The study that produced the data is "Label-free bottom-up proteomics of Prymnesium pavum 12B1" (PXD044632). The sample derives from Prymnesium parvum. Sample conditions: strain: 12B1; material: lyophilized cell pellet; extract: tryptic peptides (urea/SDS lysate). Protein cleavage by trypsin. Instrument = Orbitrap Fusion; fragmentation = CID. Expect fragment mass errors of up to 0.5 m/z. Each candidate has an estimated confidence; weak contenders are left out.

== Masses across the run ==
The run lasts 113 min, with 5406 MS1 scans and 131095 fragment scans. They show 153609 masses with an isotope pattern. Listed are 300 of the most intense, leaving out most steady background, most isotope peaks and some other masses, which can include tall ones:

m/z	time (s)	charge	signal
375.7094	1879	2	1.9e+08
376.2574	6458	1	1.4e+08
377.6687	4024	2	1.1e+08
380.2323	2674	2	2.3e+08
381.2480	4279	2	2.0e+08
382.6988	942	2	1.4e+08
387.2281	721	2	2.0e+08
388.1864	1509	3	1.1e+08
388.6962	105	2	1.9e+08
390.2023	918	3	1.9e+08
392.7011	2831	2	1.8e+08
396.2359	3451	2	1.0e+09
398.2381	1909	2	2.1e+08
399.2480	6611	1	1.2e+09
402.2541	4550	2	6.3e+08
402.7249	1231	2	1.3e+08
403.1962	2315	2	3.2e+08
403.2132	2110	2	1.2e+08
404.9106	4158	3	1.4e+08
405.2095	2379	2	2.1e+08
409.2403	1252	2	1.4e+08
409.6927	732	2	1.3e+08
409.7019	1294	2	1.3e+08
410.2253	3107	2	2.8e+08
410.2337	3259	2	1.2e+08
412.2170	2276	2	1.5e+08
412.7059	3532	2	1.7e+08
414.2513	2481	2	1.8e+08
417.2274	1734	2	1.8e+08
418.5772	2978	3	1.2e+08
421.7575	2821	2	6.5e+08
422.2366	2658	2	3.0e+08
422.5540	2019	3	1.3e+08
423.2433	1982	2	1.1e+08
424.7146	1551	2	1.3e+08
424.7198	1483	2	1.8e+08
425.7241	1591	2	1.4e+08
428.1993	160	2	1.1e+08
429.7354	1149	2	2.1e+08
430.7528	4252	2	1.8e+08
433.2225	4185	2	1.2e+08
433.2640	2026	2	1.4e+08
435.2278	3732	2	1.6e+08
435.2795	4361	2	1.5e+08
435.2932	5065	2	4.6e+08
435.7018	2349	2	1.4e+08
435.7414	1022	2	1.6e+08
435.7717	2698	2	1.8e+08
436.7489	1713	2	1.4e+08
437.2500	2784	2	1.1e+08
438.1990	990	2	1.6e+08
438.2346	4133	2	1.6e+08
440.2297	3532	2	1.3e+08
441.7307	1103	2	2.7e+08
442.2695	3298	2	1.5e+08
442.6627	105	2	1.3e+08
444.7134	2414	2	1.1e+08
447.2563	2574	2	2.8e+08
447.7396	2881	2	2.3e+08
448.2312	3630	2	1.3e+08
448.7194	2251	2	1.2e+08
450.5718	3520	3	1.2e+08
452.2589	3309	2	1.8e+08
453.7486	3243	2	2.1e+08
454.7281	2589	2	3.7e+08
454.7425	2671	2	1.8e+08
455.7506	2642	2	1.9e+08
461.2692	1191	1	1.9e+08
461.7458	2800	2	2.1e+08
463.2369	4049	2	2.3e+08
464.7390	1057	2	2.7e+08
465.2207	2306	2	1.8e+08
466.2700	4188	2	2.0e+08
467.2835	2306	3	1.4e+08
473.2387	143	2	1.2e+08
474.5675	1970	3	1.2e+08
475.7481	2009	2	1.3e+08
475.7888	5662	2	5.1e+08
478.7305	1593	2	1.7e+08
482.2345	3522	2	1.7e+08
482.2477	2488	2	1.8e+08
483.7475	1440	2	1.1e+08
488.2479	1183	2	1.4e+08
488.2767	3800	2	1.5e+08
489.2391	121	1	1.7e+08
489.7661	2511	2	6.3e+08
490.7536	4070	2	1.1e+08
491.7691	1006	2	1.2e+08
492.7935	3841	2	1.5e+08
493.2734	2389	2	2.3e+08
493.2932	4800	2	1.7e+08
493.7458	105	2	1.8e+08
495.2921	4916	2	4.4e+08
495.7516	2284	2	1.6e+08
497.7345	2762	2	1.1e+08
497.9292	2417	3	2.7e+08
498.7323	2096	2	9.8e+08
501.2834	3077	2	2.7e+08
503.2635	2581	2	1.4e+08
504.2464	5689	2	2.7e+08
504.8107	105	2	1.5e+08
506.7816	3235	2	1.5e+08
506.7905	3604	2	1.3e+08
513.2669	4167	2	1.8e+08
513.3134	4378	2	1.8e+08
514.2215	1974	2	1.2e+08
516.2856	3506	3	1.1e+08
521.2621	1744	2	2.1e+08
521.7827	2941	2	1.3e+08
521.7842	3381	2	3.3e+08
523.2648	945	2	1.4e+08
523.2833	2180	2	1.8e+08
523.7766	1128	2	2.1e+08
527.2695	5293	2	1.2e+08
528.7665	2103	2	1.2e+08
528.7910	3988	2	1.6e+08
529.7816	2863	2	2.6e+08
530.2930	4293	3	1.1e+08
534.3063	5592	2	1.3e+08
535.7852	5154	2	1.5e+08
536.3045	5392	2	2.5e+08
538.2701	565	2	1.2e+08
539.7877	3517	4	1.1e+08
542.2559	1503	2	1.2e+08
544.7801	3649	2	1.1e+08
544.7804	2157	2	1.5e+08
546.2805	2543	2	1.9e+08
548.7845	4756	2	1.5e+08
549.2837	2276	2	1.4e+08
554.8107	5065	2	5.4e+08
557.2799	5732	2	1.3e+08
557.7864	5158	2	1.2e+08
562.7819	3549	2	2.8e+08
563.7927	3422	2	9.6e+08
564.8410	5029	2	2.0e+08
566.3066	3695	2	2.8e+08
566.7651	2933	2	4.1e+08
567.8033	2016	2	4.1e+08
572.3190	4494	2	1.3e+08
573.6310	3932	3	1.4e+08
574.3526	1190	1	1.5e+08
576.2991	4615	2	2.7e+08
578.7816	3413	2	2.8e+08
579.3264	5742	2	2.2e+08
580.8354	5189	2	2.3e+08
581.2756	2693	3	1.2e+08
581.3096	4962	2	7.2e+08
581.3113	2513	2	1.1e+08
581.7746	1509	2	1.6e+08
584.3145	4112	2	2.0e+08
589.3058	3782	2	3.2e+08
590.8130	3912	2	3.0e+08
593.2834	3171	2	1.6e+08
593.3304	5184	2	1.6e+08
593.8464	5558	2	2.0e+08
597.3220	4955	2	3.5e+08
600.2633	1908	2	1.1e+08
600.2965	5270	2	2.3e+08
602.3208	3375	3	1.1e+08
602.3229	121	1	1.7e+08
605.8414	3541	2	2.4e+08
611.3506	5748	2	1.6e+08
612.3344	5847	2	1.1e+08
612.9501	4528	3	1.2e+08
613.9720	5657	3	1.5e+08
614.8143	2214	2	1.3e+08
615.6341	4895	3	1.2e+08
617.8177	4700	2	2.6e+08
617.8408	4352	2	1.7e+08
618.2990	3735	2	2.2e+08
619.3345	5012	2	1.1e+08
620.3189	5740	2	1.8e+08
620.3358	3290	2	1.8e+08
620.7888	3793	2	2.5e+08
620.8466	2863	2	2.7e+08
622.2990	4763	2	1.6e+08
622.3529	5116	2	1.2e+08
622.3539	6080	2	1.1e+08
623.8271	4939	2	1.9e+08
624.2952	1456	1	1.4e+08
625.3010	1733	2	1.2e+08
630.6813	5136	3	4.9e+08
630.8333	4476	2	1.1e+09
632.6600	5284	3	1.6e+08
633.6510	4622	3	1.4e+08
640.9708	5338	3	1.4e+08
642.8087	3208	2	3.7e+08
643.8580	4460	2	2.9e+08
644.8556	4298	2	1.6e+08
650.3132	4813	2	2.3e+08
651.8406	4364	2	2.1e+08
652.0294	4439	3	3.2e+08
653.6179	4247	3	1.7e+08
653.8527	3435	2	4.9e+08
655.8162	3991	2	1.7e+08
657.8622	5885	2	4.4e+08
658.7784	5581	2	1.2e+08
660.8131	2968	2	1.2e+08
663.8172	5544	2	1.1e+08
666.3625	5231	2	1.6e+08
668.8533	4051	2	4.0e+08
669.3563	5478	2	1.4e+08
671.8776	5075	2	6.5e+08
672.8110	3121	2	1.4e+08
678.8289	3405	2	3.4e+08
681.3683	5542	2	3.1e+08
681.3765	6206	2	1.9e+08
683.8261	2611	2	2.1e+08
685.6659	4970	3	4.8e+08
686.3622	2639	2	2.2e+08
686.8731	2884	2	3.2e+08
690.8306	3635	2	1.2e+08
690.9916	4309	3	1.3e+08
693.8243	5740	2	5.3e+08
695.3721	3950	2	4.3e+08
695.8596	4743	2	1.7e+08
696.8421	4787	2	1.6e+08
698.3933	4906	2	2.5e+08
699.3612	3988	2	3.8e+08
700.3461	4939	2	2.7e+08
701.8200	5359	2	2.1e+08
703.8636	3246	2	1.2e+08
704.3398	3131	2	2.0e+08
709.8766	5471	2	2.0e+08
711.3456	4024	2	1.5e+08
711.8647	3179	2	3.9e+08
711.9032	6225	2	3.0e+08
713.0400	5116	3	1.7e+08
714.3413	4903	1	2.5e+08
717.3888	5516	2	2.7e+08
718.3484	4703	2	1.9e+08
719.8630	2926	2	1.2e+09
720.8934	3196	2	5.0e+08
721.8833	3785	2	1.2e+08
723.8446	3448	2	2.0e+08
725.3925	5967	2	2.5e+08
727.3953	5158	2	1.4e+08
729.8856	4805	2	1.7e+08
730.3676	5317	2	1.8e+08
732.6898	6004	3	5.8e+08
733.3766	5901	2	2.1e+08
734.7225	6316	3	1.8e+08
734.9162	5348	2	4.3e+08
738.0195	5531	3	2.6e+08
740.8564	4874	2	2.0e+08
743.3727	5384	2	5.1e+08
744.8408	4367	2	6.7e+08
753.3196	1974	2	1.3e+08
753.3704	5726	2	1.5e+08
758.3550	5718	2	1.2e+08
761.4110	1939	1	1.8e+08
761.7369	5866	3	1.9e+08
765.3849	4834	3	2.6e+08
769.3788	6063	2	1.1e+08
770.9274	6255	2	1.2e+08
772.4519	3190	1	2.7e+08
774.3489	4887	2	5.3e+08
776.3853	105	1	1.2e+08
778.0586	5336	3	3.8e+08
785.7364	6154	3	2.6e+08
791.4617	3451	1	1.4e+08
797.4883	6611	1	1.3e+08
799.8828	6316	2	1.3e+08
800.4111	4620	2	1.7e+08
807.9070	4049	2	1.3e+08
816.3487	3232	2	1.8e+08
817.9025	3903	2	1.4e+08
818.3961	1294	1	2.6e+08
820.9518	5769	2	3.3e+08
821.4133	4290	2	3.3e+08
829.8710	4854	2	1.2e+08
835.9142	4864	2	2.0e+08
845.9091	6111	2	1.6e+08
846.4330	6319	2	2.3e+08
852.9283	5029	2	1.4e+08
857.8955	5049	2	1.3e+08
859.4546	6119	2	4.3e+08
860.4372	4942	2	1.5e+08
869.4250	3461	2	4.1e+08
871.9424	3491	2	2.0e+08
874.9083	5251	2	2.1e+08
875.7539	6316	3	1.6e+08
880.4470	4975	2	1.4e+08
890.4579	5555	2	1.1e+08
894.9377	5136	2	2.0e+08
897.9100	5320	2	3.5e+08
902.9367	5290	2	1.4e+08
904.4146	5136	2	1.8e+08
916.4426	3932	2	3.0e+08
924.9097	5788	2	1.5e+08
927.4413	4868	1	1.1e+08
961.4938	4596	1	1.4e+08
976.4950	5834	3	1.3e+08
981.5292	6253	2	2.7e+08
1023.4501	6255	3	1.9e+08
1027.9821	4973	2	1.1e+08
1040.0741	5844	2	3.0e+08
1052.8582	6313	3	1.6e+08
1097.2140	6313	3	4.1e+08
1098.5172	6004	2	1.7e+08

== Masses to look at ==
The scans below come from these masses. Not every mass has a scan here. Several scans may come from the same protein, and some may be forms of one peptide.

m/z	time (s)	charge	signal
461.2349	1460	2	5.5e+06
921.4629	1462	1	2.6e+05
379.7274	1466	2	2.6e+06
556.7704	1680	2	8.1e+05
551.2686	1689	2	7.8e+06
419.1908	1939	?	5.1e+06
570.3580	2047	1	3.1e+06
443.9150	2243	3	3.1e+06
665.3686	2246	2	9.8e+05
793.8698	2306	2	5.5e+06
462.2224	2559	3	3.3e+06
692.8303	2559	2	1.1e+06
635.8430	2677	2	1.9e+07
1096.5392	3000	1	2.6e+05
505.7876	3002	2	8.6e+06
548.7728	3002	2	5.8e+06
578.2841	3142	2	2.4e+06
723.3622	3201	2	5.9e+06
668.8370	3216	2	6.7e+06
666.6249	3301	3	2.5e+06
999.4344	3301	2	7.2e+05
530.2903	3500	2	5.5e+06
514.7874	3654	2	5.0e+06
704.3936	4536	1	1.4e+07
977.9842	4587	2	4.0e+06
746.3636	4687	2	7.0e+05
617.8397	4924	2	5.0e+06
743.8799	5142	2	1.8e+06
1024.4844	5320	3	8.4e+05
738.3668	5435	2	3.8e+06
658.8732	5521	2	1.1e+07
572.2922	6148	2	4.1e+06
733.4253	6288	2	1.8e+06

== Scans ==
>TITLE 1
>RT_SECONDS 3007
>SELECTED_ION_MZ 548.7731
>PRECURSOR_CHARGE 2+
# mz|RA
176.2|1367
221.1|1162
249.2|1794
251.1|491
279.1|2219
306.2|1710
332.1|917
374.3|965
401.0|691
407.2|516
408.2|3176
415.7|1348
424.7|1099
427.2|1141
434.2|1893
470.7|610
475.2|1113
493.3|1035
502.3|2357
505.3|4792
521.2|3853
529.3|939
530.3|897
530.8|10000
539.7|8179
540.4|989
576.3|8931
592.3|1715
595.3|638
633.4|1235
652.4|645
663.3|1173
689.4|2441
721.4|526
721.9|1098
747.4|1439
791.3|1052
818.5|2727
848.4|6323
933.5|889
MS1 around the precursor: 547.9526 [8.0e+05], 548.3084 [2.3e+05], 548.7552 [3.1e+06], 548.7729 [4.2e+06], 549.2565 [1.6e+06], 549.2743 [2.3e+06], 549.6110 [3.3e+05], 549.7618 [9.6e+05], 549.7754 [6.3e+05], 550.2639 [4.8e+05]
Peak identities:
y3 374.3
y4 502.3
y5 633.4
y6 747.4
y7 848.4
y7++ 424.7
y8++ 475.2
b2 249.2
b5 595.3
b3-H2O 332.1
b8-NH3 933.5
a2 221.1
prec-H2O++ 539.7
Suggested sequence: FTTNMQNLK, 99%

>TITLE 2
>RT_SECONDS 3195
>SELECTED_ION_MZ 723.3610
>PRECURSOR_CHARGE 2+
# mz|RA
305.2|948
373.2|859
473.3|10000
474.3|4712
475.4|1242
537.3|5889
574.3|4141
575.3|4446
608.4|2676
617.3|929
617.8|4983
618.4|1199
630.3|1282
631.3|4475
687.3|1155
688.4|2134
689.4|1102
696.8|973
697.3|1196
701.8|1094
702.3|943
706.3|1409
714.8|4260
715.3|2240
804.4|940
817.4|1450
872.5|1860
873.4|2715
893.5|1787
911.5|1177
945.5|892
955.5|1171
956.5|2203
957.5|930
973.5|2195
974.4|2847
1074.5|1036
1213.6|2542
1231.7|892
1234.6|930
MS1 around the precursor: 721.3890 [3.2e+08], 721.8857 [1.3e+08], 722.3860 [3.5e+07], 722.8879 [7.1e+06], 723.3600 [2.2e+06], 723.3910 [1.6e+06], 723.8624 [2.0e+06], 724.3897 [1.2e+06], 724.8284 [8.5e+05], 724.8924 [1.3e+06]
Peak identities:
y3 305.2
y5 473.3
y6 574.3
y7 687.3
y10++ 537.3
y11++ 617.3
b3 373.2
b5 630.3
b7 872.5
b8 973.5
y11-H2O++ 608.4
b8-H2O 955.5
b8-NH3 956.5
a8 945.5
prec-H2O++ 714.8
b8-NH3 13C 957.5
Suggested sequence: VLC(+57.02)EQELTPAASK, 90%

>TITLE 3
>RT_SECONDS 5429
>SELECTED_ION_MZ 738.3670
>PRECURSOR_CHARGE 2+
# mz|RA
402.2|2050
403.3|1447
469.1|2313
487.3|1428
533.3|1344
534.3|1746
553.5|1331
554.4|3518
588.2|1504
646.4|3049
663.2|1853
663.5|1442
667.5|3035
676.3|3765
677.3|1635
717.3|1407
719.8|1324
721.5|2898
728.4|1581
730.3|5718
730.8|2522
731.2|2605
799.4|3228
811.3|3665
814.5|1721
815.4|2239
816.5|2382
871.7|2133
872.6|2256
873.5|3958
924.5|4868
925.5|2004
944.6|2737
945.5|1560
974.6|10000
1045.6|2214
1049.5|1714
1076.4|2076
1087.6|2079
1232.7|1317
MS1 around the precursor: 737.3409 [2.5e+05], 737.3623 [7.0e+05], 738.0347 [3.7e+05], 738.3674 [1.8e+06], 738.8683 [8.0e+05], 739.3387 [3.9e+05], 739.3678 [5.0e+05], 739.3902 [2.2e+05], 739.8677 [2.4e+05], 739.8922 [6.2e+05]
Peak identities:
y4 402.2
y5 533.3
y6 646.4
y7 717.3
y8 814.5
y9 871.7
b5 534.3
prec-NH3++ 730.3
Suggested sequence: SVMTDAGPALMGIGR, 99%

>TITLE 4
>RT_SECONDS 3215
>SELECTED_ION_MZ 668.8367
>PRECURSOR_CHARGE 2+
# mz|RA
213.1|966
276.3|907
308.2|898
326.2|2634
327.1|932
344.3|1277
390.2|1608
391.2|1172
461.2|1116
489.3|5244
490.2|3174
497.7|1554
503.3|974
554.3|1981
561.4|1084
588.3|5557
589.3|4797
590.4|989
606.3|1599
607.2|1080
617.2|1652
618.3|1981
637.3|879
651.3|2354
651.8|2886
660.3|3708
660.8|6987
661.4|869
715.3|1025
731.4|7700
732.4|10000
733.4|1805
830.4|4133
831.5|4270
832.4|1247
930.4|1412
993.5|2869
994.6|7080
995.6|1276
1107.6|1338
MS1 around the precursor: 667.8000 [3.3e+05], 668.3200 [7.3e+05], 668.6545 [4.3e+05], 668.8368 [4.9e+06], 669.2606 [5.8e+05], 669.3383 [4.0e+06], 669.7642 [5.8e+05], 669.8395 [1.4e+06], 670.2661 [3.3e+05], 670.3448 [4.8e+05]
Peak identities:
y2 276.3
y3 390.2
y4 503.3
y5 617.2
y6 731.4
y7 830.4
y8 993.5
b3 344.3
b5 606.3
b2-H2O 213.1
b3-H2O 326.2
b4-H2O 489.3
b5-H2O 588.3
b8-NH3 930.4
prec-H2O++ 660.3
prec-NH3++ 660.8
Suggested sequence: ETIYVNNLNEK, 99%

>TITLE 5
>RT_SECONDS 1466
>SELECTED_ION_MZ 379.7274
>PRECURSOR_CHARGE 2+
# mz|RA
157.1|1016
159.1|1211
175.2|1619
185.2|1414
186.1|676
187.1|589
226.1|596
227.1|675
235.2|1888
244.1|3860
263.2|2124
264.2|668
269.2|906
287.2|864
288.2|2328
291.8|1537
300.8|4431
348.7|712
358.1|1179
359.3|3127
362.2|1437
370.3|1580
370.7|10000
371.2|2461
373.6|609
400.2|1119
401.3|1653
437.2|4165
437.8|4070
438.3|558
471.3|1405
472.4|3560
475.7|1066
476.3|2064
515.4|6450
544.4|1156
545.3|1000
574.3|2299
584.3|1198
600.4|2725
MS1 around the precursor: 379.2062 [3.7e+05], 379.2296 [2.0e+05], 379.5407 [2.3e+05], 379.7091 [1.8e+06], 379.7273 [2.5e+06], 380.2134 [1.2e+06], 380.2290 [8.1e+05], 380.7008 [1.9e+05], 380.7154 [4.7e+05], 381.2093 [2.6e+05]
Peak identities:
y1 175.2
y2 288.2
y3 401.3
y4 472.4
y5 600.4
y5++ 300.8
b2 159.1
b3 287.2
b4 358.1
b5 471.3
b6 584.3
y1-H2O 157.1
b3-H2O 269.2
prec-H2O++ 370.7
Suggested sequence: GTQALIR, 75%; anything else, 25%

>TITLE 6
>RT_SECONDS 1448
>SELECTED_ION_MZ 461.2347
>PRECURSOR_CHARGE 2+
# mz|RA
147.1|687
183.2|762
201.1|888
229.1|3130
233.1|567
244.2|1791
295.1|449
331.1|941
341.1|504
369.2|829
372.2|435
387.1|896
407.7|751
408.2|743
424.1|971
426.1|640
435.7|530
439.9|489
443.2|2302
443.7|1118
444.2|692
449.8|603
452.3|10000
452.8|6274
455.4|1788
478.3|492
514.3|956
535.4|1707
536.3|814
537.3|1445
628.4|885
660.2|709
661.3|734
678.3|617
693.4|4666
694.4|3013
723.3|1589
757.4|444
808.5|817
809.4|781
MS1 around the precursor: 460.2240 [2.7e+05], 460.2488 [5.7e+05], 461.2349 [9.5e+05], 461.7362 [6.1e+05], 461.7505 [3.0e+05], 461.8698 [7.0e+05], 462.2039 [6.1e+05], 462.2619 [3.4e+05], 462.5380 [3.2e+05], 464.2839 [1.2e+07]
Peak identities:
y1 147.1
y2 244.2
y3 372.2
y4 535.4
y6 693.4
y7 808.5
b2 229.1
b4 387.1
b6 678.3
b4-H2O 369.2
b6-NH3 661.3
b7-H2O 757.4
a2 201.1
prec-H2O++ 452.3
y4 13C 536.3
Suggested sequence: LDGTYQPK, 99%

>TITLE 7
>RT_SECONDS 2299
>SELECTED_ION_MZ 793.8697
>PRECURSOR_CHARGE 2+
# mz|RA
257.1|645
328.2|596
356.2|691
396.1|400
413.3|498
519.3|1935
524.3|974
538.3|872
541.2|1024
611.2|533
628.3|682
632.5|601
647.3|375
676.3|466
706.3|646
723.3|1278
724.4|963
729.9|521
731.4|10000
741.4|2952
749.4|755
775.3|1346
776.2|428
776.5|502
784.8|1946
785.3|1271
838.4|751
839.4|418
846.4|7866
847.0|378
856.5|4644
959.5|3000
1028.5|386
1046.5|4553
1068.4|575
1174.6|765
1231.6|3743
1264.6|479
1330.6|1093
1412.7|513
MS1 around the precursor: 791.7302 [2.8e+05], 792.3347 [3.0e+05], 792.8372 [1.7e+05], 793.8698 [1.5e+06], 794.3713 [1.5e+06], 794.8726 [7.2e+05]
Peak identities:
y4 519.3
y6 731.4
y7 846.4
y8 959.5
y9 1046.5
y10 1174.6
y11 1231.6
y12 1330.6
y13++ 729.9
b3 257.1
b4 356.2
b5 413.3
b6 541.2
b7 628.3
b8 741.4
b9 856.5
b11 1068.4
b14 1412.7
y9-H2O 1028.5
y14-H2O++ 749.4
b5-NH3 396.1
b6-NH3 524.3
b7-NH3 611.2
b8-H2O 723.3
b9-H2O 838.4
a4 328.2
prec-H2O++ 784.8
Suggested sequence: AGQVGQSIDPDSQER, 99%

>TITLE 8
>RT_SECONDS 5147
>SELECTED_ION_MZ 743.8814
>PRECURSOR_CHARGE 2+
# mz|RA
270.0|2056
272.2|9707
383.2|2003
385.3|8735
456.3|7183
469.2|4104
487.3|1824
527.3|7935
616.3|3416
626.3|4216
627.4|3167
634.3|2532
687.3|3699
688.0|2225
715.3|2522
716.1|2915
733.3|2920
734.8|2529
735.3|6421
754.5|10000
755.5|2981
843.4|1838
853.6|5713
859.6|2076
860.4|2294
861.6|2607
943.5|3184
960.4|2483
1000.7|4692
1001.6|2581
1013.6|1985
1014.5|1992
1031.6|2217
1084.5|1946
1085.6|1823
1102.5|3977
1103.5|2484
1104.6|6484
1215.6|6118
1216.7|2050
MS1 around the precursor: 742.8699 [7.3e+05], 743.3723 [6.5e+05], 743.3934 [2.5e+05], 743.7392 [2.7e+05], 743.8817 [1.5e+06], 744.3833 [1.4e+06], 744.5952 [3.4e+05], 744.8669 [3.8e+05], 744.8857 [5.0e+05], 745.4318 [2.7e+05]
Peak identities:
y2 272.2
y3 385.3
y4 456.3
y5 527.3
y6 626.3
y7 754.5
y8 853.6
y9 1000.7
b5 487.3
b6 634.3
b7 733.3
b9 960.4
b10 1031.6
b11 1102.5
b12 1215.6
b5-H2O 469.2
b6-H2O 616.3
b7-H2O 715.3
b8-H2O 843.4
b9-NH3 943.5
b10-H2O 1013.6
b10-NH3 1014.5
b11-H2O 1084.5
prec-H2O++ 734.8
y7 13C 755.5
y9 13C 1001.6
b11 13C 1103.5
b12 13C 1216.7
Suggested sequence: EGDNAFVQVAALPR, 99%

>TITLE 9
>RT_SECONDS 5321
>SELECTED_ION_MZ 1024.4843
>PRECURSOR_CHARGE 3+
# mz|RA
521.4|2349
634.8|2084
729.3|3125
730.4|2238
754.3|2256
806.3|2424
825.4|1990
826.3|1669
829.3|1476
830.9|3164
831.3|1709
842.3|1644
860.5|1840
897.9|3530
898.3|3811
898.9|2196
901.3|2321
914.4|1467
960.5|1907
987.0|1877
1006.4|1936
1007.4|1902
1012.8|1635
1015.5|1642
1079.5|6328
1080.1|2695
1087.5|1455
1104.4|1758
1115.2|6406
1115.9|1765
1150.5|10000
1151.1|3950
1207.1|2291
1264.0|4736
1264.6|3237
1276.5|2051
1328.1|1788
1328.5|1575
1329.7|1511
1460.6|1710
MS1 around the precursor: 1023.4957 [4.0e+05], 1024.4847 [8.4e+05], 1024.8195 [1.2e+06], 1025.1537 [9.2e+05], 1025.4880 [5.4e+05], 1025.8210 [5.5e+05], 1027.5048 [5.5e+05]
Peak identities:
y5 521.4
y7 729.3
y8 860.5
y10 1104.4
y16++ 830.9
y19++ 987.0
y21++ 1079.5
y22++ 1115.2
y23++ 1150.5
y24++ 1207.1
y26++ 1264.0
y28++ 1328.1
b12 914.4
b28++ 1276.5
y8-H2O 842.3
y10-NH3 1087.5
b10-H2O 754.3
b11-H2O 825.4
Suggested sequence: QSGGSGAGGLAAGQQAISGGQQVMLMHAGMGTR, 90%

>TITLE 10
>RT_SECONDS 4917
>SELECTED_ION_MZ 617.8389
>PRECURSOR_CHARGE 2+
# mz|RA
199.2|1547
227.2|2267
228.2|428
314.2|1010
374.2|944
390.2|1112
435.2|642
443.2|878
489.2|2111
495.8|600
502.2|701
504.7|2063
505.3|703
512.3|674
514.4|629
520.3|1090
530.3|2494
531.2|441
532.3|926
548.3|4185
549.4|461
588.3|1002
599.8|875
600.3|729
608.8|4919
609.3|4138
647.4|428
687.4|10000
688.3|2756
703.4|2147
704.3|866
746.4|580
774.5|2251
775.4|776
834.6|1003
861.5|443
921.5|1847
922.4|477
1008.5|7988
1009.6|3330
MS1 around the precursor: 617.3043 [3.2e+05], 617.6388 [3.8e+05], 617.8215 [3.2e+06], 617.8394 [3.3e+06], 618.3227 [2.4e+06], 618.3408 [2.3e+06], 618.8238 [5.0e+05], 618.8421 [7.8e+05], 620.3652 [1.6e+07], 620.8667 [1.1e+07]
Peak identities:
y4 390.2
y7 687.4
y8 834.6
y9 921.5
y10 1008.5
y10++ 504.7
b2 227.2
b3 314.2
b5 548.3
y10-H2O++ 495.8
b5-H2O 530.3
a2 199.2
a5 520.3
prec-H2O++ 608.8
b5 13C 549.4
y7 13C 688.3
y9 13C 922.4
y10 13C 1009.6
Suggested sequence: LLSSFPSIGSAR, 90%

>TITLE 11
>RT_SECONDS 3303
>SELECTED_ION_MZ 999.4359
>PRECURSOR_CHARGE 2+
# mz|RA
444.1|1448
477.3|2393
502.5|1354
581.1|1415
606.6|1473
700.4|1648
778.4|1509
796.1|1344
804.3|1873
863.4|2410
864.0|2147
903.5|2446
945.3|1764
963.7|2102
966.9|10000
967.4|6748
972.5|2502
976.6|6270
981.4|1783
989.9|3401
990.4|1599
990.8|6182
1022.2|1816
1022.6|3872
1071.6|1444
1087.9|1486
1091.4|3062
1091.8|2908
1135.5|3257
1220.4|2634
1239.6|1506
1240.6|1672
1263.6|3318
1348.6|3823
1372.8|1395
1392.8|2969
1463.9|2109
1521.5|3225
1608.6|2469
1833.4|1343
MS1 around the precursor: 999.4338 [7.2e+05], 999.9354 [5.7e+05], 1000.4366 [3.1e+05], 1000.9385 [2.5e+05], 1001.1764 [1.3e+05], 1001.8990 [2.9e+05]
Peak identities:
y4 477.3
y5 606.6
y7 863.4
y8 976.6
y9 1091.4
y10 1220.4
y11 1348.6
y12 1463.9
b6 778.4
b8 1022.6
b9 1135.5
b10 1263.6
b11 1392.8
b12 1521.5
b13 1608.6
prec-H2O++ 990.8
Suggested sequence: YNEQDKEDLQEESGWK, 99%

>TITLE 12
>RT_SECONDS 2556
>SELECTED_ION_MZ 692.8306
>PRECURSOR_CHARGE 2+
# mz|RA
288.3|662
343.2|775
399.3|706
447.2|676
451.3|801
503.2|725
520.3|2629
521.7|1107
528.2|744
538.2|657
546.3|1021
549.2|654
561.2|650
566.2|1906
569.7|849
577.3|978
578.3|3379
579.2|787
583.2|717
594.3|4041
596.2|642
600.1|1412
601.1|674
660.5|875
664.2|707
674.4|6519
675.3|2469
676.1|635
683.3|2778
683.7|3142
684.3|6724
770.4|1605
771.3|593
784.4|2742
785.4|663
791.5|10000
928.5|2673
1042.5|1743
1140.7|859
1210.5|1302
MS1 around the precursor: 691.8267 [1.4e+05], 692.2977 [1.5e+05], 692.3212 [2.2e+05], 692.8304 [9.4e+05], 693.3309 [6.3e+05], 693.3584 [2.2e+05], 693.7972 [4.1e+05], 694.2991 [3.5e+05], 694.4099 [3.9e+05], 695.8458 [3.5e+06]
Peak identities:
y2 288.3
y3 451.3
y6 791.5
y7 928.5
y8 1042.5
y8++ 521.7
y9++ 578.3
b3 343.2
b5 594.3
b9++ 549.2
b10 1210.5
b5-NH3 577.3
b6-NH3 674.4
prec-H2O++ 684.3
b6-NH3 13C 675.3
Suggested sequence: NDLNHPNEYIR, 99%

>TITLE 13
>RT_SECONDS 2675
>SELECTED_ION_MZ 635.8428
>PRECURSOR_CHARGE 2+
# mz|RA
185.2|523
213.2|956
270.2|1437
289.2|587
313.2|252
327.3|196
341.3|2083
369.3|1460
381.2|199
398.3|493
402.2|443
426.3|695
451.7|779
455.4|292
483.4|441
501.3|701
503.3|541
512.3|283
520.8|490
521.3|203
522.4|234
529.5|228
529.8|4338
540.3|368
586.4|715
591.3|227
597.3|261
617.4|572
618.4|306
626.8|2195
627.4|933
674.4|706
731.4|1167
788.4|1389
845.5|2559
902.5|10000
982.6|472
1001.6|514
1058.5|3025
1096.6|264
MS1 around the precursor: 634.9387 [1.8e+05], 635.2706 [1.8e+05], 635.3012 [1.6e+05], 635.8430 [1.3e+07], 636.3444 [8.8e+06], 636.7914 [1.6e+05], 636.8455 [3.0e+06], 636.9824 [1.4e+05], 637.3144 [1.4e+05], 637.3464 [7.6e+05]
Peak identities:
y2 289.2
y3 402.2
y4 503.3
y5 617.4
y6 674.4
y7 731.4
y8 788.4
y9 845.5
y10 902.5
y10++ 451.7
y11 1001.6
y11++ 501.3
y12 1058.5
y12++ 529.8
y13++ 586.4
b2 213.2
b3 270.2
b4 369.3
b5 426.3
b6 483.4
b7 540.3
b8 597.3
b12 982.6
b13 1096.6
y12-H2O++ 520.8
b7-H2O 522.4
a2 185.2
a4 341.3
a5 398.3
a6 455.4
a7 512.3
prec-H2O++ 626.8
y5 13C 618.4
Suggested sequence: VIGVGGGGGNTLNR, 99%

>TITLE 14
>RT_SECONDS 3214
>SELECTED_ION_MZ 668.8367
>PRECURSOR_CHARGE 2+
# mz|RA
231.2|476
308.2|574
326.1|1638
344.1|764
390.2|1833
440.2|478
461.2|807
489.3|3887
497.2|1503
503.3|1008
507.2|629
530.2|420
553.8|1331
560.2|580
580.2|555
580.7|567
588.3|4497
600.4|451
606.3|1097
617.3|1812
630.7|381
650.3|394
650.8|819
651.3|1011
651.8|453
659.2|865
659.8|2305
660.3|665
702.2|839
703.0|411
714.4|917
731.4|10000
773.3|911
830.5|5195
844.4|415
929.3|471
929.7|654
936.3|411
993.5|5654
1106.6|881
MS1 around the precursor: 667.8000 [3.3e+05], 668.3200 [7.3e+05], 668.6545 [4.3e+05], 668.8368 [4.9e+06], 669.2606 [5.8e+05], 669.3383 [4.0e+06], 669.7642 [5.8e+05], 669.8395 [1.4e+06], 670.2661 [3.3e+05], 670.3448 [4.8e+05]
Same precursor as scan 4 and at about the same time. The peaks in common include scan 4's b3, b5, y3, y4, y5, y6, y7 and y8.
Peak identities:
y3 390.2
y4 503.3
y5 617.3
y6 731.4
y7 830.5
y8 993.5
y8++ 497.2
y9 1106.6
y9++ 553.8
b2 231.2
b3 344.1
b4 507.2
b5 606.3
y5-NH3 600.4
y6-NH3 714.4
b3-H2O 326.1
b4-H2O 489.3
b5-H2O 588.3
b6-H2O 702.2
prec-H2O++ 659.8
Suggested sequence: ETIYVNNLNEK, 99%

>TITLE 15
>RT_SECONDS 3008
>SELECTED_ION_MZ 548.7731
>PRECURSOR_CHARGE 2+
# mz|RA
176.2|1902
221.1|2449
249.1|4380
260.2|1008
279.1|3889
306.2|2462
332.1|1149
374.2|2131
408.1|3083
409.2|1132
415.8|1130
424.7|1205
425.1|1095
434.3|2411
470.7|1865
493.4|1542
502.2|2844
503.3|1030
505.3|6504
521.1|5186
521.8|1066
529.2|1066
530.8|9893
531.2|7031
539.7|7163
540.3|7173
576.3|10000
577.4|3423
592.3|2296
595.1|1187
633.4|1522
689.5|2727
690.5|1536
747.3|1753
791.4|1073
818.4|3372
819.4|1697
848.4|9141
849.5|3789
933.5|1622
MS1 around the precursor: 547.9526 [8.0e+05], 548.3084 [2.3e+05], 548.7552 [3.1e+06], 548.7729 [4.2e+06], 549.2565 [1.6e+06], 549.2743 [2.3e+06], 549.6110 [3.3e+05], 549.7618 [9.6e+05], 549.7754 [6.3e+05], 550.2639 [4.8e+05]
Same precursor as scan 1 and at about the same time. The peaks in common include scan 1's b2, b5, y3, y4, y5, y6, y7 and y7++.
Peak identities:
y2 260.2
y3 374.2
y4 502.2
y5 633.4
y6 747.3
y7 848.4
y7++ 424.7
b2 249.1
b5 595.1
b3-H2O 332.1
b8-NH3 933.5
a2 221.1
prec-H2O++ 539.7
y4 13C 503.3
y7 13C 849.5
Suggested sequence: FTTNMQNLK, 99%

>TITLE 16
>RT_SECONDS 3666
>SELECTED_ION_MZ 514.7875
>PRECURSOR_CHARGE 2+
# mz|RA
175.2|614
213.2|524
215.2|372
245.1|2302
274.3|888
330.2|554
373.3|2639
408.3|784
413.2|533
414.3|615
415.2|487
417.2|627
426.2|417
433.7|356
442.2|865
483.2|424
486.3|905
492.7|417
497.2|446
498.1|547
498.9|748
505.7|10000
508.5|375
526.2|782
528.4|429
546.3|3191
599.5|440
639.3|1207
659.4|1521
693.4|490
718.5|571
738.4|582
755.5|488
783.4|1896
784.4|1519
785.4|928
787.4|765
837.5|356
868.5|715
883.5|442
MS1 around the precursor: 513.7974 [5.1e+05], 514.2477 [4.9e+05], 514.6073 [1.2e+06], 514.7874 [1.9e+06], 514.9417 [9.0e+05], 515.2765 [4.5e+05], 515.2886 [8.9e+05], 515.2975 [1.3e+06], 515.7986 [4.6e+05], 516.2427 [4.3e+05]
Peak identities:
y1 175.2
y2 274.3
y3 373.3
y4 486.3
y5 599.5
b7 755.5
y8-NH3 883.5
b4-NH3 413.2
b5-NH3 526.2
b6-NH3 639.3
b7-NH3 738.4
b8-NH3 837.5
prec-H2O++ 505.7
Suggested sequence: QADDLIVVR, 99%

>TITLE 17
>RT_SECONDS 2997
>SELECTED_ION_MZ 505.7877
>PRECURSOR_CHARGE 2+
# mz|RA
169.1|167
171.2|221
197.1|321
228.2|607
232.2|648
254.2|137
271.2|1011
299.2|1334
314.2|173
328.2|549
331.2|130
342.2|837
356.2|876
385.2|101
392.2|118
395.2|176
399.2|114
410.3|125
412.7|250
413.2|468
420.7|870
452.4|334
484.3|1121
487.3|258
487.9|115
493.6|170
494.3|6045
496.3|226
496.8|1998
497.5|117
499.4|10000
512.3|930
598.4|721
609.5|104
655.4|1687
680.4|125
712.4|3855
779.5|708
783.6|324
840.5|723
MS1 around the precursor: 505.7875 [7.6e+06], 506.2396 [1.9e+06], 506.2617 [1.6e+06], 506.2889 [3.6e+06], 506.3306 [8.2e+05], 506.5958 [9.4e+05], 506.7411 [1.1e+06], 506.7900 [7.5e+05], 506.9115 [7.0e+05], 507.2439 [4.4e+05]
Peak identities:
y2 232.2
y3 331.2
y5 499.4
y6 598.4
y7 655.4
y8 712.4
y9 783.6
y10 840.5
y10++ 420.7
b2 171.2
b3 228.2
b4 299.2
b5 356.2
b6 413.2
b7 512.3
b9 680.4
b10 779.5
b6-H2O 395.2
b7-H2O 494.3
a4 271.2
a7 484.3
prec-H2O++ 496.8
Suggested sequence: GLGAGGVPAVGR, 99%

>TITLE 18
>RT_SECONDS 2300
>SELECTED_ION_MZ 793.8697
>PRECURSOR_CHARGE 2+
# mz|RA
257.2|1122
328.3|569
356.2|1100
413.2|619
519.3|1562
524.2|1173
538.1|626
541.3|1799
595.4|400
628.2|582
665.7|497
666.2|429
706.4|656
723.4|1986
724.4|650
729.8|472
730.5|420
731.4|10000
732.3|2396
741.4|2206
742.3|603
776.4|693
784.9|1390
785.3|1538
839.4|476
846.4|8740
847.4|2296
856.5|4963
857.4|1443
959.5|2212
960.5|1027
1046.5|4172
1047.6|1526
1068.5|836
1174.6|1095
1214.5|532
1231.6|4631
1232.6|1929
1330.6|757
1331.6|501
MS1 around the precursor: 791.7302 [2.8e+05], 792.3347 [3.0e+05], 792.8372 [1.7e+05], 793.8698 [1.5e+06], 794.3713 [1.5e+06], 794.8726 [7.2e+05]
Same precursor as scan 7 and at about the same time. Shared peaks include scan 7's y6, y7, y8, y9, y10, y11, y12 and y13++.
Peak identities:
y4 519.3
y6 731.4
y7 846.4
y8 959.5
y9 1046.5
y10 1174.6
y11 1231.6
y12 1330.6
y12++ 665.7
y13++ 729.8
b3 257.2
b4 356.2
b5 413.2
b6 541.3
b8 741.4
b9 856.5
b11 1068.5
y11-NH3 1214.5
b6-NH3 524.2
b8-H2O 723.4
b9-NH3 839.4
a4 328.3
prec-H2O++ 784.9
y6 13C 732.3
b8 13C 742.3
y7 13C 847.4
b9 13C 857.4
y8 13C 960.5
y9 13C 1047.6
y11 13C 1232.6
y12 13C 1331.6
Suggested sequence: AGQVGQSIDPDSQER, 99%

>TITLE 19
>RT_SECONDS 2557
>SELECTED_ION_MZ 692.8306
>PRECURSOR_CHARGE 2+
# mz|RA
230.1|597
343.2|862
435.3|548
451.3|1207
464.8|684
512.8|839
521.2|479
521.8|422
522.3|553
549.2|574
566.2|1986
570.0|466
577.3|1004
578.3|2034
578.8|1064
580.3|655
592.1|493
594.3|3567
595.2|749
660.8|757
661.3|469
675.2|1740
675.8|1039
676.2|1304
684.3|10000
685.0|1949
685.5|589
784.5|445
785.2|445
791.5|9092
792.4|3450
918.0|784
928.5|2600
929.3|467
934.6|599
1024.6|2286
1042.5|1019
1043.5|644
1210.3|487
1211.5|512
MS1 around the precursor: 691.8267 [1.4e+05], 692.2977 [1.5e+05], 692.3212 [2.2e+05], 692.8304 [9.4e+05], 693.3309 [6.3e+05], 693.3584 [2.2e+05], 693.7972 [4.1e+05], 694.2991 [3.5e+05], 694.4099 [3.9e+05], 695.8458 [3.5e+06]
The same precursor as scan 12 and at about the same time. The peaks in common include scan 12's b3, b5, y3, y6, y7, y8, y8++ and y9++.
Peak identities:
y3 451.3
y4 580.3
y6 791.5
y7 928.5
y7++ 464.8
y8 1042.5
y8++ 521.8
y9++ 578.3
b2 230.1
b3 343.2
b5 594.3
b8 934.6
y8-H2O 1024.6
y8-H2O++ 512.8
b5-NH3 577.3
a5 566.2
prec-H2O++ 684.3
b5 13C 595.2
y6 13C 792.4
y7 13C 929.3
y8 13C 1043.5
Suggested sequence: NDLNHPNEYIR, 99%

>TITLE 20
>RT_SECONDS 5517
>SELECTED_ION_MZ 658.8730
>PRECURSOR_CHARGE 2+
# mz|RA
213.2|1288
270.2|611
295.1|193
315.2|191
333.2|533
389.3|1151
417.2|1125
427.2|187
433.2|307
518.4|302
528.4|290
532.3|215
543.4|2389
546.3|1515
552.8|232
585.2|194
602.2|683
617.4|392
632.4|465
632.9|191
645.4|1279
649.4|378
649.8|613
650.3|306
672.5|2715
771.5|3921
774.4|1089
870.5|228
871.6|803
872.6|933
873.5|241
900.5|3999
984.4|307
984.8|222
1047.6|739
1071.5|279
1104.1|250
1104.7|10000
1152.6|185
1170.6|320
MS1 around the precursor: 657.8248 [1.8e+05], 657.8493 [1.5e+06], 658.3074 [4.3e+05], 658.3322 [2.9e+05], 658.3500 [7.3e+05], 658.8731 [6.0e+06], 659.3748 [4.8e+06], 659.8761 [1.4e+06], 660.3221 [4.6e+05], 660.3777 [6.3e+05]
Peak identities:
y3 333.2
y5 543.4
y6 672.5
y7 771.5
y8 900.5
y9 1047.6
y10 1104.7
y10++ 552.8
y11++ 602.2
b2 213.2
b3 270.2
b4 417.2
b5 546.3
b6 645.4
b7 774.4
b8 871.6
b9 984.4
b10 1071.5
b11 1170.6
y3-H2O 315.2
b5-H2O 528.4
b11-H2O 1152.6
a4 389.3
a5 518.4
a6 617.4
prec-H2O++ 649.8
Suggested sequence: IVGFEVEPLSVK, 99%

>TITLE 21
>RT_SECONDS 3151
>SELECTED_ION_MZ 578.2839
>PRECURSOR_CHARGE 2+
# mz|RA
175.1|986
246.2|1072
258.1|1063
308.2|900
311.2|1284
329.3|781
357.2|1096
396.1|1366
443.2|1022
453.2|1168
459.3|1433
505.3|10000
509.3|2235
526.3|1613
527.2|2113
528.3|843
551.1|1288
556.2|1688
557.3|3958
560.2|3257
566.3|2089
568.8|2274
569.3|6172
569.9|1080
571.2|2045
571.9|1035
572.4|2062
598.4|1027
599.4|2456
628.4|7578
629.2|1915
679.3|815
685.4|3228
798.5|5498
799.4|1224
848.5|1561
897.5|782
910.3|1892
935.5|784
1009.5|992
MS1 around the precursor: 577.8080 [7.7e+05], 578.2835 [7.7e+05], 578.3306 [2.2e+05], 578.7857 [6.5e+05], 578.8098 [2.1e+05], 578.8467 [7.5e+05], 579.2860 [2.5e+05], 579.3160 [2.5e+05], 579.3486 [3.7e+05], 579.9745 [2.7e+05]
Peak identities:
y2 246.2
y5 557.3
y6 628.4
y7 685.4
y8 848.5
y9 935.5
b3 308.2
b6 599.4
b9 910.3
b10 1009.5
b4-H2O 453.2
a4 or y4-NH3 443.2
prec-H2O++ 569.3
y6 13C 629.2
Suggested sequence: YGSYGAPVDVK, 99%

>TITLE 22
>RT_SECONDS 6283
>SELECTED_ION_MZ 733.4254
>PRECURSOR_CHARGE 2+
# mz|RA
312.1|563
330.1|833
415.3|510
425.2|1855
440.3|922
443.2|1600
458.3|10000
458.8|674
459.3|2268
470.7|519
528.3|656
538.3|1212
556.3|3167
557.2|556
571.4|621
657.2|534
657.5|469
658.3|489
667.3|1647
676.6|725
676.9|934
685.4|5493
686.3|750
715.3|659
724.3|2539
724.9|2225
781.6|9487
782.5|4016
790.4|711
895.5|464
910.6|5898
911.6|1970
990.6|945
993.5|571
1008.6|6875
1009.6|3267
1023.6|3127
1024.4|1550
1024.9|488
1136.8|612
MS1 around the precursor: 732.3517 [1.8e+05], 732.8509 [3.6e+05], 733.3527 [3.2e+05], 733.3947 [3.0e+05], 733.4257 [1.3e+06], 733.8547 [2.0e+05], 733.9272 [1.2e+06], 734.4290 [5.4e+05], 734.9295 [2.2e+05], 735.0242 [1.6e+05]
Peak identities:
y4 458.3
y5 571.4
y7 781.6
y8 910.6
y9 1023.6
y10 1136.8
b3 330.1
b4 443.2
b5 556.3
b6 685.4
b8 895.5
b9 1008.6
y4-H2O 440.3
b3-H2O 312.1
b4-H2O 425.2
b5-H2O 538.3
b6-H2O 667.3
b9-H2O 990.6
a4 415.3
a5 528.3
prec-H2O++ 724.3
b5 13C 557.2
b6 13C 686.3
y7 13C 782.5
y8 13C 911.6
b9 13C 1009.6
y9 13C 1024.4
Suggested sequence: EAEILEPLIPTIK, 99%

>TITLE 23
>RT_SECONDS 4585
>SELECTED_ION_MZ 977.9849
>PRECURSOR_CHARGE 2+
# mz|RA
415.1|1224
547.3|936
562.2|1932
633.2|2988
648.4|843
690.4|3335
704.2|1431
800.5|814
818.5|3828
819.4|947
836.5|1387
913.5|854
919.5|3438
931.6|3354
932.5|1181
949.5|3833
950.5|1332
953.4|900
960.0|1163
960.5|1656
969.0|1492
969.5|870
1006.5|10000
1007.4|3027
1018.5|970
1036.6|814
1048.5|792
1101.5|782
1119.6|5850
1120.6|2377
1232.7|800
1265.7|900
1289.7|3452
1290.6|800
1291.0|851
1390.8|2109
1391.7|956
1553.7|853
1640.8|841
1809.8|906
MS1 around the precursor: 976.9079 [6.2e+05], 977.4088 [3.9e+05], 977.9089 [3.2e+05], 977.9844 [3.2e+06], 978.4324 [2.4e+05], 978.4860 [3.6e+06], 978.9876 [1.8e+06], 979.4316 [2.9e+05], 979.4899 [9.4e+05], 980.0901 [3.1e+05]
Peak identities:
y6 690.4
y7 818.5
y8 919.5
y9 1006.5
y10 1119.6
y11 1232.7
y12 1289.7
y13 1390.8
y14 1553.7
y15 1640.8
b9 836.5
b10 949.5
b11 1036.6
b13 1265.7
y7-H2O 800.5
y10-H2O 1101.5
b6-H2O 547.3
b7-H2O 648.4
b10-H2O 931.6
b11-H2O 1018.5
prec-H2O++ 969.0
y7 13C 819.4
b10-H2O 13C 932.5
b10 13C 950.5
y9 13C 1007.4
y10 13C 1120.6
y12 13C 1290.6
y13 13C 1391.7
Suggested sequence: AAATSYTGLLSTQSDNNIK, 99%

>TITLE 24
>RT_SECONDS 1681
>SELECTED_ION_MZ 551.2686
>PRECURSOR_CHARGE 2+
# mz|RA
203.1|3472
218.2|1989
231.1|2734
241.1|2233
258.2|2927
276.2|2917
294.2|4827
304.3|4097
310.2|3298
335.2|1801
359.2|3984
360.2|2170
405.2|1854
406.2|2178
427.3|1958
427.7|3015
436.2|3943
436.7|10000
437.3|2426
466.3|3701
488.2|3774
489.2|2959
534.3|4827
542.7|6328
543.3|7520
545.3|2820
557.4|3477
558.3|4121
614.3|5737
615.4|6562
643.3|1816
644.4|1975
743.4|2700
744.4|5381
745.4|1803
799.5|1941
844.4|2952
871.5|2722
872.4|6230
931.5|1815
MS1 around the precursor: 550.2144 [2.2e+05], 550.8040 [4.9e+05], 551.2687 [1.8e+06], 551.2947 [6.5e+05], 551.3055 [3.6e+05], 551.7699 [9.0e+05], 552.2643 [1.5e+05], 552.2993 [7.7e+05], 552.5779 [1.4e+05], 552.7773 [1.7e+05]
Peak identities:
y2 304.3
y5 557.4
y6 614.3
y7 743.4
y8 871.5
y8++ 436.2
b2 231.1
b3 359.2
b4 488.2
b5 545.3
y8-H2O++ 427.3
a2 203.1
Suggested sequence: MVQEGPGVER, 99%

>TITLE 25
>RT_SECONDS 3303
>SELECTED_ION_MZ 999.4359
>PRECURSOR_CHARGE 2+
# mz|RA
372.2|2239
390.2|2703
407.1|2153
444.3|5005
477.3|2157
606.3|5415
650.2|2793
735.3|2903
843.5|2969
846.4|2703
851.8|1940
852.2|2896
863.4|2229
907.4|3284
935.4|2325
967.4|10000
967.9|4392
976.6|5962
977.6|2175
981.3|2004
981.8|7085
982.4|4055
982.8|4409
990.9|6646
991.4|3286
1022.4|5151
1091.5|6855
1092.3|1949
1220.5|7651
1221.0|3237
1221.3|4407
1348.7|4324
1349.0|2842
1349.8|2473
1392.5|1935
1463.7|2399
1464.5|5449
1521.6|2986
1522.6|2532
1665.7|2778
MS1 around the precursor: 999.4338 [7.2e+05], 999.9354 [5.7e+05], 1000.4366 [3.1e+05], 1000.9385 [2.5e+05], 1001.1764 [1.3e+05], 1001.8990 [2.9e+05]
Same precursor as scan 11 and at about the same time. Shared peaks include that scan's y4, y5, y7, y8, y9, y10, y11 and y12.
Peak identities:
y3 390.2
y4 477.3
y5 606.3
y6 735.3
y7 863.4
y8 976.6
y9 1091.5
y10 1220.5
y11 1348.7
y12 1463.7
b3 407.1
b5 650.2
b7 907.4
b8 1022.4
b11 1392.5
b12 1521.6
b14 1665.7
y3-H2O 372.2
y7-NH3 846.4
prec-H2O++ 990.9
prec-NH3++ 991.4
y8 13C 977.6
y9 13C 1092.3
b12 13C 1522.6
Suggested sequence: YNEQDKEDLQEESGWK, 99%

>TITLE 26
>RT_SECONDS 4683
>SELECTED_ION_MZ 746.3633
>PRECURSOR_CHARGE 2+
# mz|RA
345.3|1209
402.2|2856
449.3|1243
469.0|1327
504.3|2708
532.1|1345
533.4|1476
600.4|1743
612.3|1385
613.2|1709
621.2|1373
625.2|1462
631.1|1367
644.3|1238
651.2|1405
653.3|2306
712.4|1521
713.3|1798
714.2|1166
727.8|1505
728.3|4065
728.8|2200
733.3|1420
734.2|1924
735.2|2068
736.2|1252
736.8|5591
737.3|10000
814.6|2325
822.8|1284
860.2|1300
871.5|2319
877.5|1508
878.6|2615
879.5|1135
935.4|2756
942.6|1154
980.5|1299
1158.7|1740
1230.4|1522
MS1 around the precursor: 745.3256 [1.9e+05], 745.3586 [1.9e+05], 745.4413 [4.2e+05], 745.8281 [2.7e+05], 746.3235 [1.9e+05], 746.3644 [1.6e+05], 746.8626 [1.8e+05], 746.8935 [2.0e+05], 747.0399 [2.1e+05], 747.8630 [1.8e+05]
Relative to scan 3, the neutral mass is about 15.99 Da heavier. Recurring here: that scan's y4, y5, y8 and y9.
Peak identities:
y3 345.3
y4 402.2
y5 533.4
y8 814.6
y9 871.5
y10 942.6
y12 1158.7
y13++ 653.3
b6 621.2
prec-H2O++ 737.3
Suggested sequence: SVM(+15.99)TDAGPALMGIGR, 99%

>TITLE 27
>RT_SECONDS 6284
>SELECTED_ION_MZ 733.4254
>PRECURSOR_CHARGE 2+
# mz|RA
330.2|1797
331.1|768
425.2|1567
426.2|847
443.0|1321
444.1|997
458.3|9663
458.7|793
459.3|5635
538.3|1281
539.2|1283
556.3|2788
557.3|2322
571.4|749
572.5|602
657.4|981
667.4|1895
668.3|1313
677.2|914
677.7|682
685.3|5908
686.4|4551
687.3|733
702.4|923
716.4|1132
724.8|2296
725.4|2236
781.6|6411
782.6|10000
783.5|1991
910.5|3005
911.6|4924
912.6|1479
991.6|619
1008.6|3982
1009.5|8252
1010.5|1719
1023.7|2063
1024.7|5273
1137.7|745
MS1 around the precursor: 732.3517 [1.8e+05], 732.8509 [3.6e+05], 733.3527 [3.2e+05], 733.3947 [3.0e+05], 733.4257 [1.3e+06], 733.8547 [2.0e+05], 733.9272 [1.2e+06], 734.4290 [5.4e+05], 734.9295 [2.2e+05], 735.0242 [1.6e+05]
The same precursor as scan 22 and at about the same time. Recurring here: that scan's b5, b6, b9, y4, y5, y7, y8 and y9.
Peak identities:
y4 458.3
y5 571.4
y7 781.6
y8 910.5
y9 1023.7
b3 330.2
b5 556.3
b6 685.3
b9 1008.6
b4-H2O 425.2
b5-H2O 538.3
b6-H2O 667.4
b9-NH3 991.6
Suggested sequence: EAEILEPLIPTIK, 99%

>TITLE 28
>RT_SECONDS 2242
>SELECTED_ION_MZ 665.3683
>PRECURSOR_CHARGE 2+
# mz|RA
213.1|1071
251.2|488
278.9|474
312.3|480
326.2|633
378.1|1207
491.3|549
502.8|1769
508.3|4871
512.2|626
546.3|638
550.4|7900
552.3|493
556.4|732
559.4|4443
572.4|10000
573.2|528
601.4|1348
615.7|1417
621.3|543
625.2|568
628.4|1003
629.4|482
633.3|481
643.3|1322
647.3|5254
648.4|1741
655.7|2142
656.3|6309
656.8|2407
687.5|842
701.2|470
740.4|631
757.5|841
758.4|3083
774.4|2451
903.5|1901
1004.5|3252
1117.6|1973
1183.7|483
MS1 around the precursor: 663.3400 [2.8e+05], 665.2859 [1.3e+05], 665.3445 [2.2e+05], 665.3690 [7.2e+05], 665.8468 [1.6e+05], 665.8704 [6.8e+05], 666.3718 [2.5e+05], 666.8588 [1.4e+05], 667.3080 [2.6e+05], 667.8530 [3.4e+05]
Peak identities:
y5 572.4
y6 687.5
y7 774.4
y8 903.5
y9 1004.5
y9++ 502.8
y10 1117.6
y10++ 559.4
y11++ 615.7
b2 213.1
b3 326.2
b5 556.4
b6 643.3
b7 758.4
y7-NH3 757.5
y10-H2O++ 550.4
b7-H2O 740.4
prec-H2O++ 656.3
y5 13C 573.2
Suggested sequence: VLLTESDPATKR, 99%

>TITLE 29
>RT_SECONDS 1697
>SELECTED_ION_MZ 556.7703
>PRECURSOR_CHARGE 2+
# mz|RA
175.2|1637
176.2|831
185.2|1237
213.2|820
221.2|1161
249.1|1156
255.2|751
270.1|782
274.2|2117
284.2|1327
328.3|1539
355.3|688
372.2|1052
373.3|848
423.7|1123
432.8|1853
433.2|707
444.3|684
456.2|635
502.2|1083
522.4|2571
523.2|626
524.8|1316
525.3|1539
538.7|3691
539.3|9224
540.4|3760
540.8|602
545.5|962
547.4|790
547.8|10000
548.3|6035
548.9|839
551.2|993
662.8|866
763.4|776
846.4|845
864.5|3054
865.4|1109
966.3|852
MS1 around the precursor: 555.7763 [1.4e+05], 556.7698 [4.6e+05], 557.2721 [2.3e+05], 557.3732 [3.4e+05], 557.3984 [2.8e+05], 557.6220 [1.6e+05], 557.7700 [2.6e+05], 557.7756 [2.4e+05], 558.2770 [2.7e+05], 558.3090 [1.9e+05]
Relative to scan 1, this peptide measures about 15.99 Da heavier. Recurring here: that scan's b2 and y4. Moved by the same mass, divided by the ion's charge: that scan's y6 to 763.4, y7 to 864.5, y7++ to 432.8.
Peak identities:
y4 502.2
y6 763.4
y7 864.5
y7++ 432.8
b2 249.1
b8 966.3
y7-H2O 846.4
a2 221.2
prec-H2O++ 547.8
y7 13C 865.4
Suggested sequence: FTTNM(+15.99)QNLK, 95%

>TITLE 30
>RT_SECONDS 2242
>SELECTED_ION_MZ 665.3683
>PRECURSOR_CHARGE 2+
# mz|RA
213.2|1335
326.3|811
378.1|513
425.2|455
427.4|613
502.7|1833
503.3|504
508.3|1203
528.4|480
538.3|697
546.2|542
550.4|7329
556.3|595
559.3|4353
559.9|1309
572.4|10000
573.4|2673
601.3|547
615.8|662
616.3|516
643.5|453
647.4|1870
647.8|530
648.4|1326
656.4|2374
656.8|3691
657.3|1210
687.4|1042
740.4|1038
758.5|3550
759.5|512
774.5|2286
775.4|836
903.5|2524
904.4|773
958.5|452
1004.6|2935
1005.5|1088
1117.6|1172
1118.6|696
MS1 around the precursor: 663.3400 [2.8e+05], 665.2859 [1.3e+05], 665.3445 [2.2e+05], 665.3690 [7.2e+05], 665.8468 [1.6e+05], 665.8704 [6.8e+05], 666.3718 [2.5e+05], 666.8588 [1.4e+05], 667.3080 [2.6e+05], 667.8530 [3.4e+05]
The same precursor as scan 28 and at about the same time. Recurring here: scan 28's y6, y7, y8, y9, y9++, y10, y10++ and y11++.
Peak identities:
y5 572.4
y6 687.4
y7 774.5
y8 903.5
y9 1004.6
y9++ 502.7
y10 1117.6
y10++ 559.3
y11++ 615.8
b2 213.2
b3 326.3
b4 427.4
b5 556.3
b6 643.5
b7 758.5
y10-H2O++ 550.4
b5-H2O 538.3
b7-H2O 740.4
a5 528.4
prec-H2O++ 656.8
y5 13C 573.4
b7 13C 759.5
y7 13C 775.4
y8 13C 904.4
y9 13C 1005.5
y10 13C 1118.6
Suggested sequence: VLLTESDPATKR, 99%

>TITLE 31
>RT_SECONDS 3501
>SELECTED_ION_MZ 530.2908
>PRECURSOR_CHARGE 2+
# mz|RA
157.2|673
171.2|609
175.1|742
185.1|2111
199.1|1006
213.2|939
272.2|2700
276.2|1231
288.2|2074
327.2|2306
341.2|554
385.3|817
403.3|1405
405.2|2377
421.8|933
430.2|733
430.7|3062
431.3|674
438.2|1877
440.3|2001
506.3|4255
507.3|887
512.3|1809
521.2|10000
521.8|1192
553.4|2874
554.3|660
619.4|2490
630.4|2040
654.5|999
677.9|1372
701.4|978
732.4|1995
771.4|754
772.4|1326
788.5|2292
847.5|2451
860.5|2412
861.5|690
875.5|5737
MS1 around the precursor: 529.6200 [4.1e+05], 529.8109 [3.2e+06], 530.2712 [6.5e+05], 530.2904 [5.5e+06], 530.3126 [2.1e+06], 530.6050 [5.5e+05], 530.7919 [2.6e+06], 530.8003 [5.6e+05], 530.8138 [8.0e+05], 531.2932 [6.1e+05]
Peak identities:
y1 175.1
y2 288.2
y3 403.3
y5 630.4
y6 701.4
y7 788.5
y8 875.5
y8++ 438.2
b2 185.1
b3 272.2
b5 430.2
b8 772.4
y3-H2O 385.3
y7-NH3 771.4
b4-H2O 341.2
prec-H2O++ 521.2
Suggested sequence: ALSSANLDIR, 99%

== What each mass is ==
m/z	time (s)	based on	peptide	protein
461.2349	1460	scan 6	LDGTYQPK	RRM domain-containing protein (A0AB34ISK9)
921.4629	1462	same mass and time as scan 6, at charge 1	LDGTYQPK	RRM domain-containing protein (A0AB34ISK9)
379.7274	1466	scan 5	GTQALIR (uncertain)	Peptidase M20 dimerisation domain-containing protein (A0AB34IKZ5), if the peptide is right
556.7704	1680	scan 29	FTTNM(+15.99)QNLK	Transmembrane 9 superfamily member (A0AB34JSY5)
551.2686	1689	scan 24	MVQEGPGVER	Plastid division protein FtsZ (A0AB34KD90)
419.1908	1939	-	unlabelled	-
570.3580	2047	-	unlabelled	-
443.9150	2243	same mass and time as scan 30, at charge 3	VLLTESDPATKR	Coatomer subunit beta (A0AB34JA88)
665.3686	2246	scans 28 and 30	VLLTESDPATKR	Coatomer subunit beta (A0AB34JA88)
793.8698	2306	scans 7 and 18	AGQVGQSIDPDSQER	Coatomer subunit beta (A0AB34JA88)
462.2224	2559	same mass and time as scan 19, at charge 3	NDLNHPNEYIR	Coatomer subunit beta (A0AB34JA88)
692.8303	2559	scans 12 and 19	NDLNHPNEYIR	Coatomer subunit beta (A0AB34JA88)
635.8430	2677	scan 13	VIGVGGGGGNTLNR	Plastid division protein FtsZ (A0AB34KD90)
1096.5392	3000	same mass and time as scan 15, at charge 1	FTTNMQNLK	Transmembrane 9 superfamily member (A0AB34JSY5)
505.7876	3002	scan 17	GLGAGGVPAVGR	Plastid division protein FtsZ (A0AB34KD90)
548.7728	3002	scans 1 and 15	FTTNMQNLK	Transmembrane 9 superfamily member (A0AB34JSY5)
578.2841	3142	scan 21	YGSYGAPVDVK	Uncharacterized protein (A0AB34ISV8)
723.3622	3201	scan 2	VLC(+57.02)EQELTPAASK	Transmembrane 9 superfamily member (A0AB34JSY5)
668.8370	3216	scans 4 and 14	ETIYVNNLNEK	RRM domain-containing protein (A0AB34ISK9)
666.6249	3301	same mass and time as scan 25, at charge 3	YNEQDKEDLQEESGWK	Transmembrane 9 superfamily member (A0AB34JSY5)
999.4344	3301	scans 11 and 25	YNEQDKEDLQEESGWK	Transmembrane 9 superfamily member (A0AB34JSY5)
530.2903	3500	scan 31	ALSSANLDIR	Coatomer subunit beta (A0AB34JA88)
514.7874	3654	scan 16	QADDLIVVR	Coatomer subunit beta (A0AB34JA88)
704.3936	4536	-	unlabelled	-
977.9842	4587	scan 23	AAATSYTGLLSTQSDNNIK	Coatomer subunit beta (A0AB34JA88)
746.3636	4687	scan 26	SVM(+15.99)TDAGPALMGIGR	Plastid division protein FtsZ (A0AB34KD90)
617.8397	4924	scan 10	LLSSFPSIGSAR	Coatomer subunit beta (A0AB34JA88)
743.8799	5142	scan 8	EGDNAFVQVAALPR	Uncharacterized protein (A0AB34ISV8)
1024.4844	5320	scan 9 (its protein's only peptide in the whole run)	QSGGSGAGGLAAGQQAISGGQQVMLMHAGMGTR	Uncharacterized protein (A0AB34JKS7) (rests on one peptide)
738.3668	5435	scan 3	SVMTDAGPALMGIGR	Plastid division protein FtsZ (A0AB34KD90)
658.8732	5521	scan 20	IVGFEVEPLSVK	Transmembrane 9 superfamily member (A0AB34JSY5)
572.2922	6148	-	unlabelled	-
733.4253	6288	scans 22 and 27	EAEILEPLIPTIK	Coatomer subunit beta (A0AB34JA88)

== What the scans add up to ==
- Scans 1, 2, 11, 15, 20, 25 and 29: 4 peptides of Transmembrane 9 superfamily member (AB1Y20_018718, A0AB34JSY5). These scans cover residues 96-108, 191-202, 209-217 and 297-312 of its 626 residues.
- Scans 3, 13, 17, 24 and 26: 4 peptides of Plastid division protein FtsZ (AB1Y20_001386, A0AB34KD90). These scans cover residues 66-89, 123-134 and 271-285 of its 420 residues.
- Scans 4, 6 and 14: 2 peptides of RRM domain-containing protein (AB1Y20_010850, A0AB34ISK9). These scans cover residues 8-18 and 95-102 of its 235 residues.
- Scans 7, 10, 12, 16, 18, 19, 22, 23, 27, 28, 30 and 31: 8 peptides of Coatomer subunit beta (AB1Y20_001999, A0AB34JA88). These scans cover residues 105-115, 127-139, 178-189, 278-296, 324-333, 437-448, 585-599 and 652-660 of its 942 residues.
- Scans 8 and 21: 2 peptides of Uncharacterized protein (AB1Y20_007776, A0AB34ISV8). These scans cover residues 133-146 and 169-179 of its 291 residues.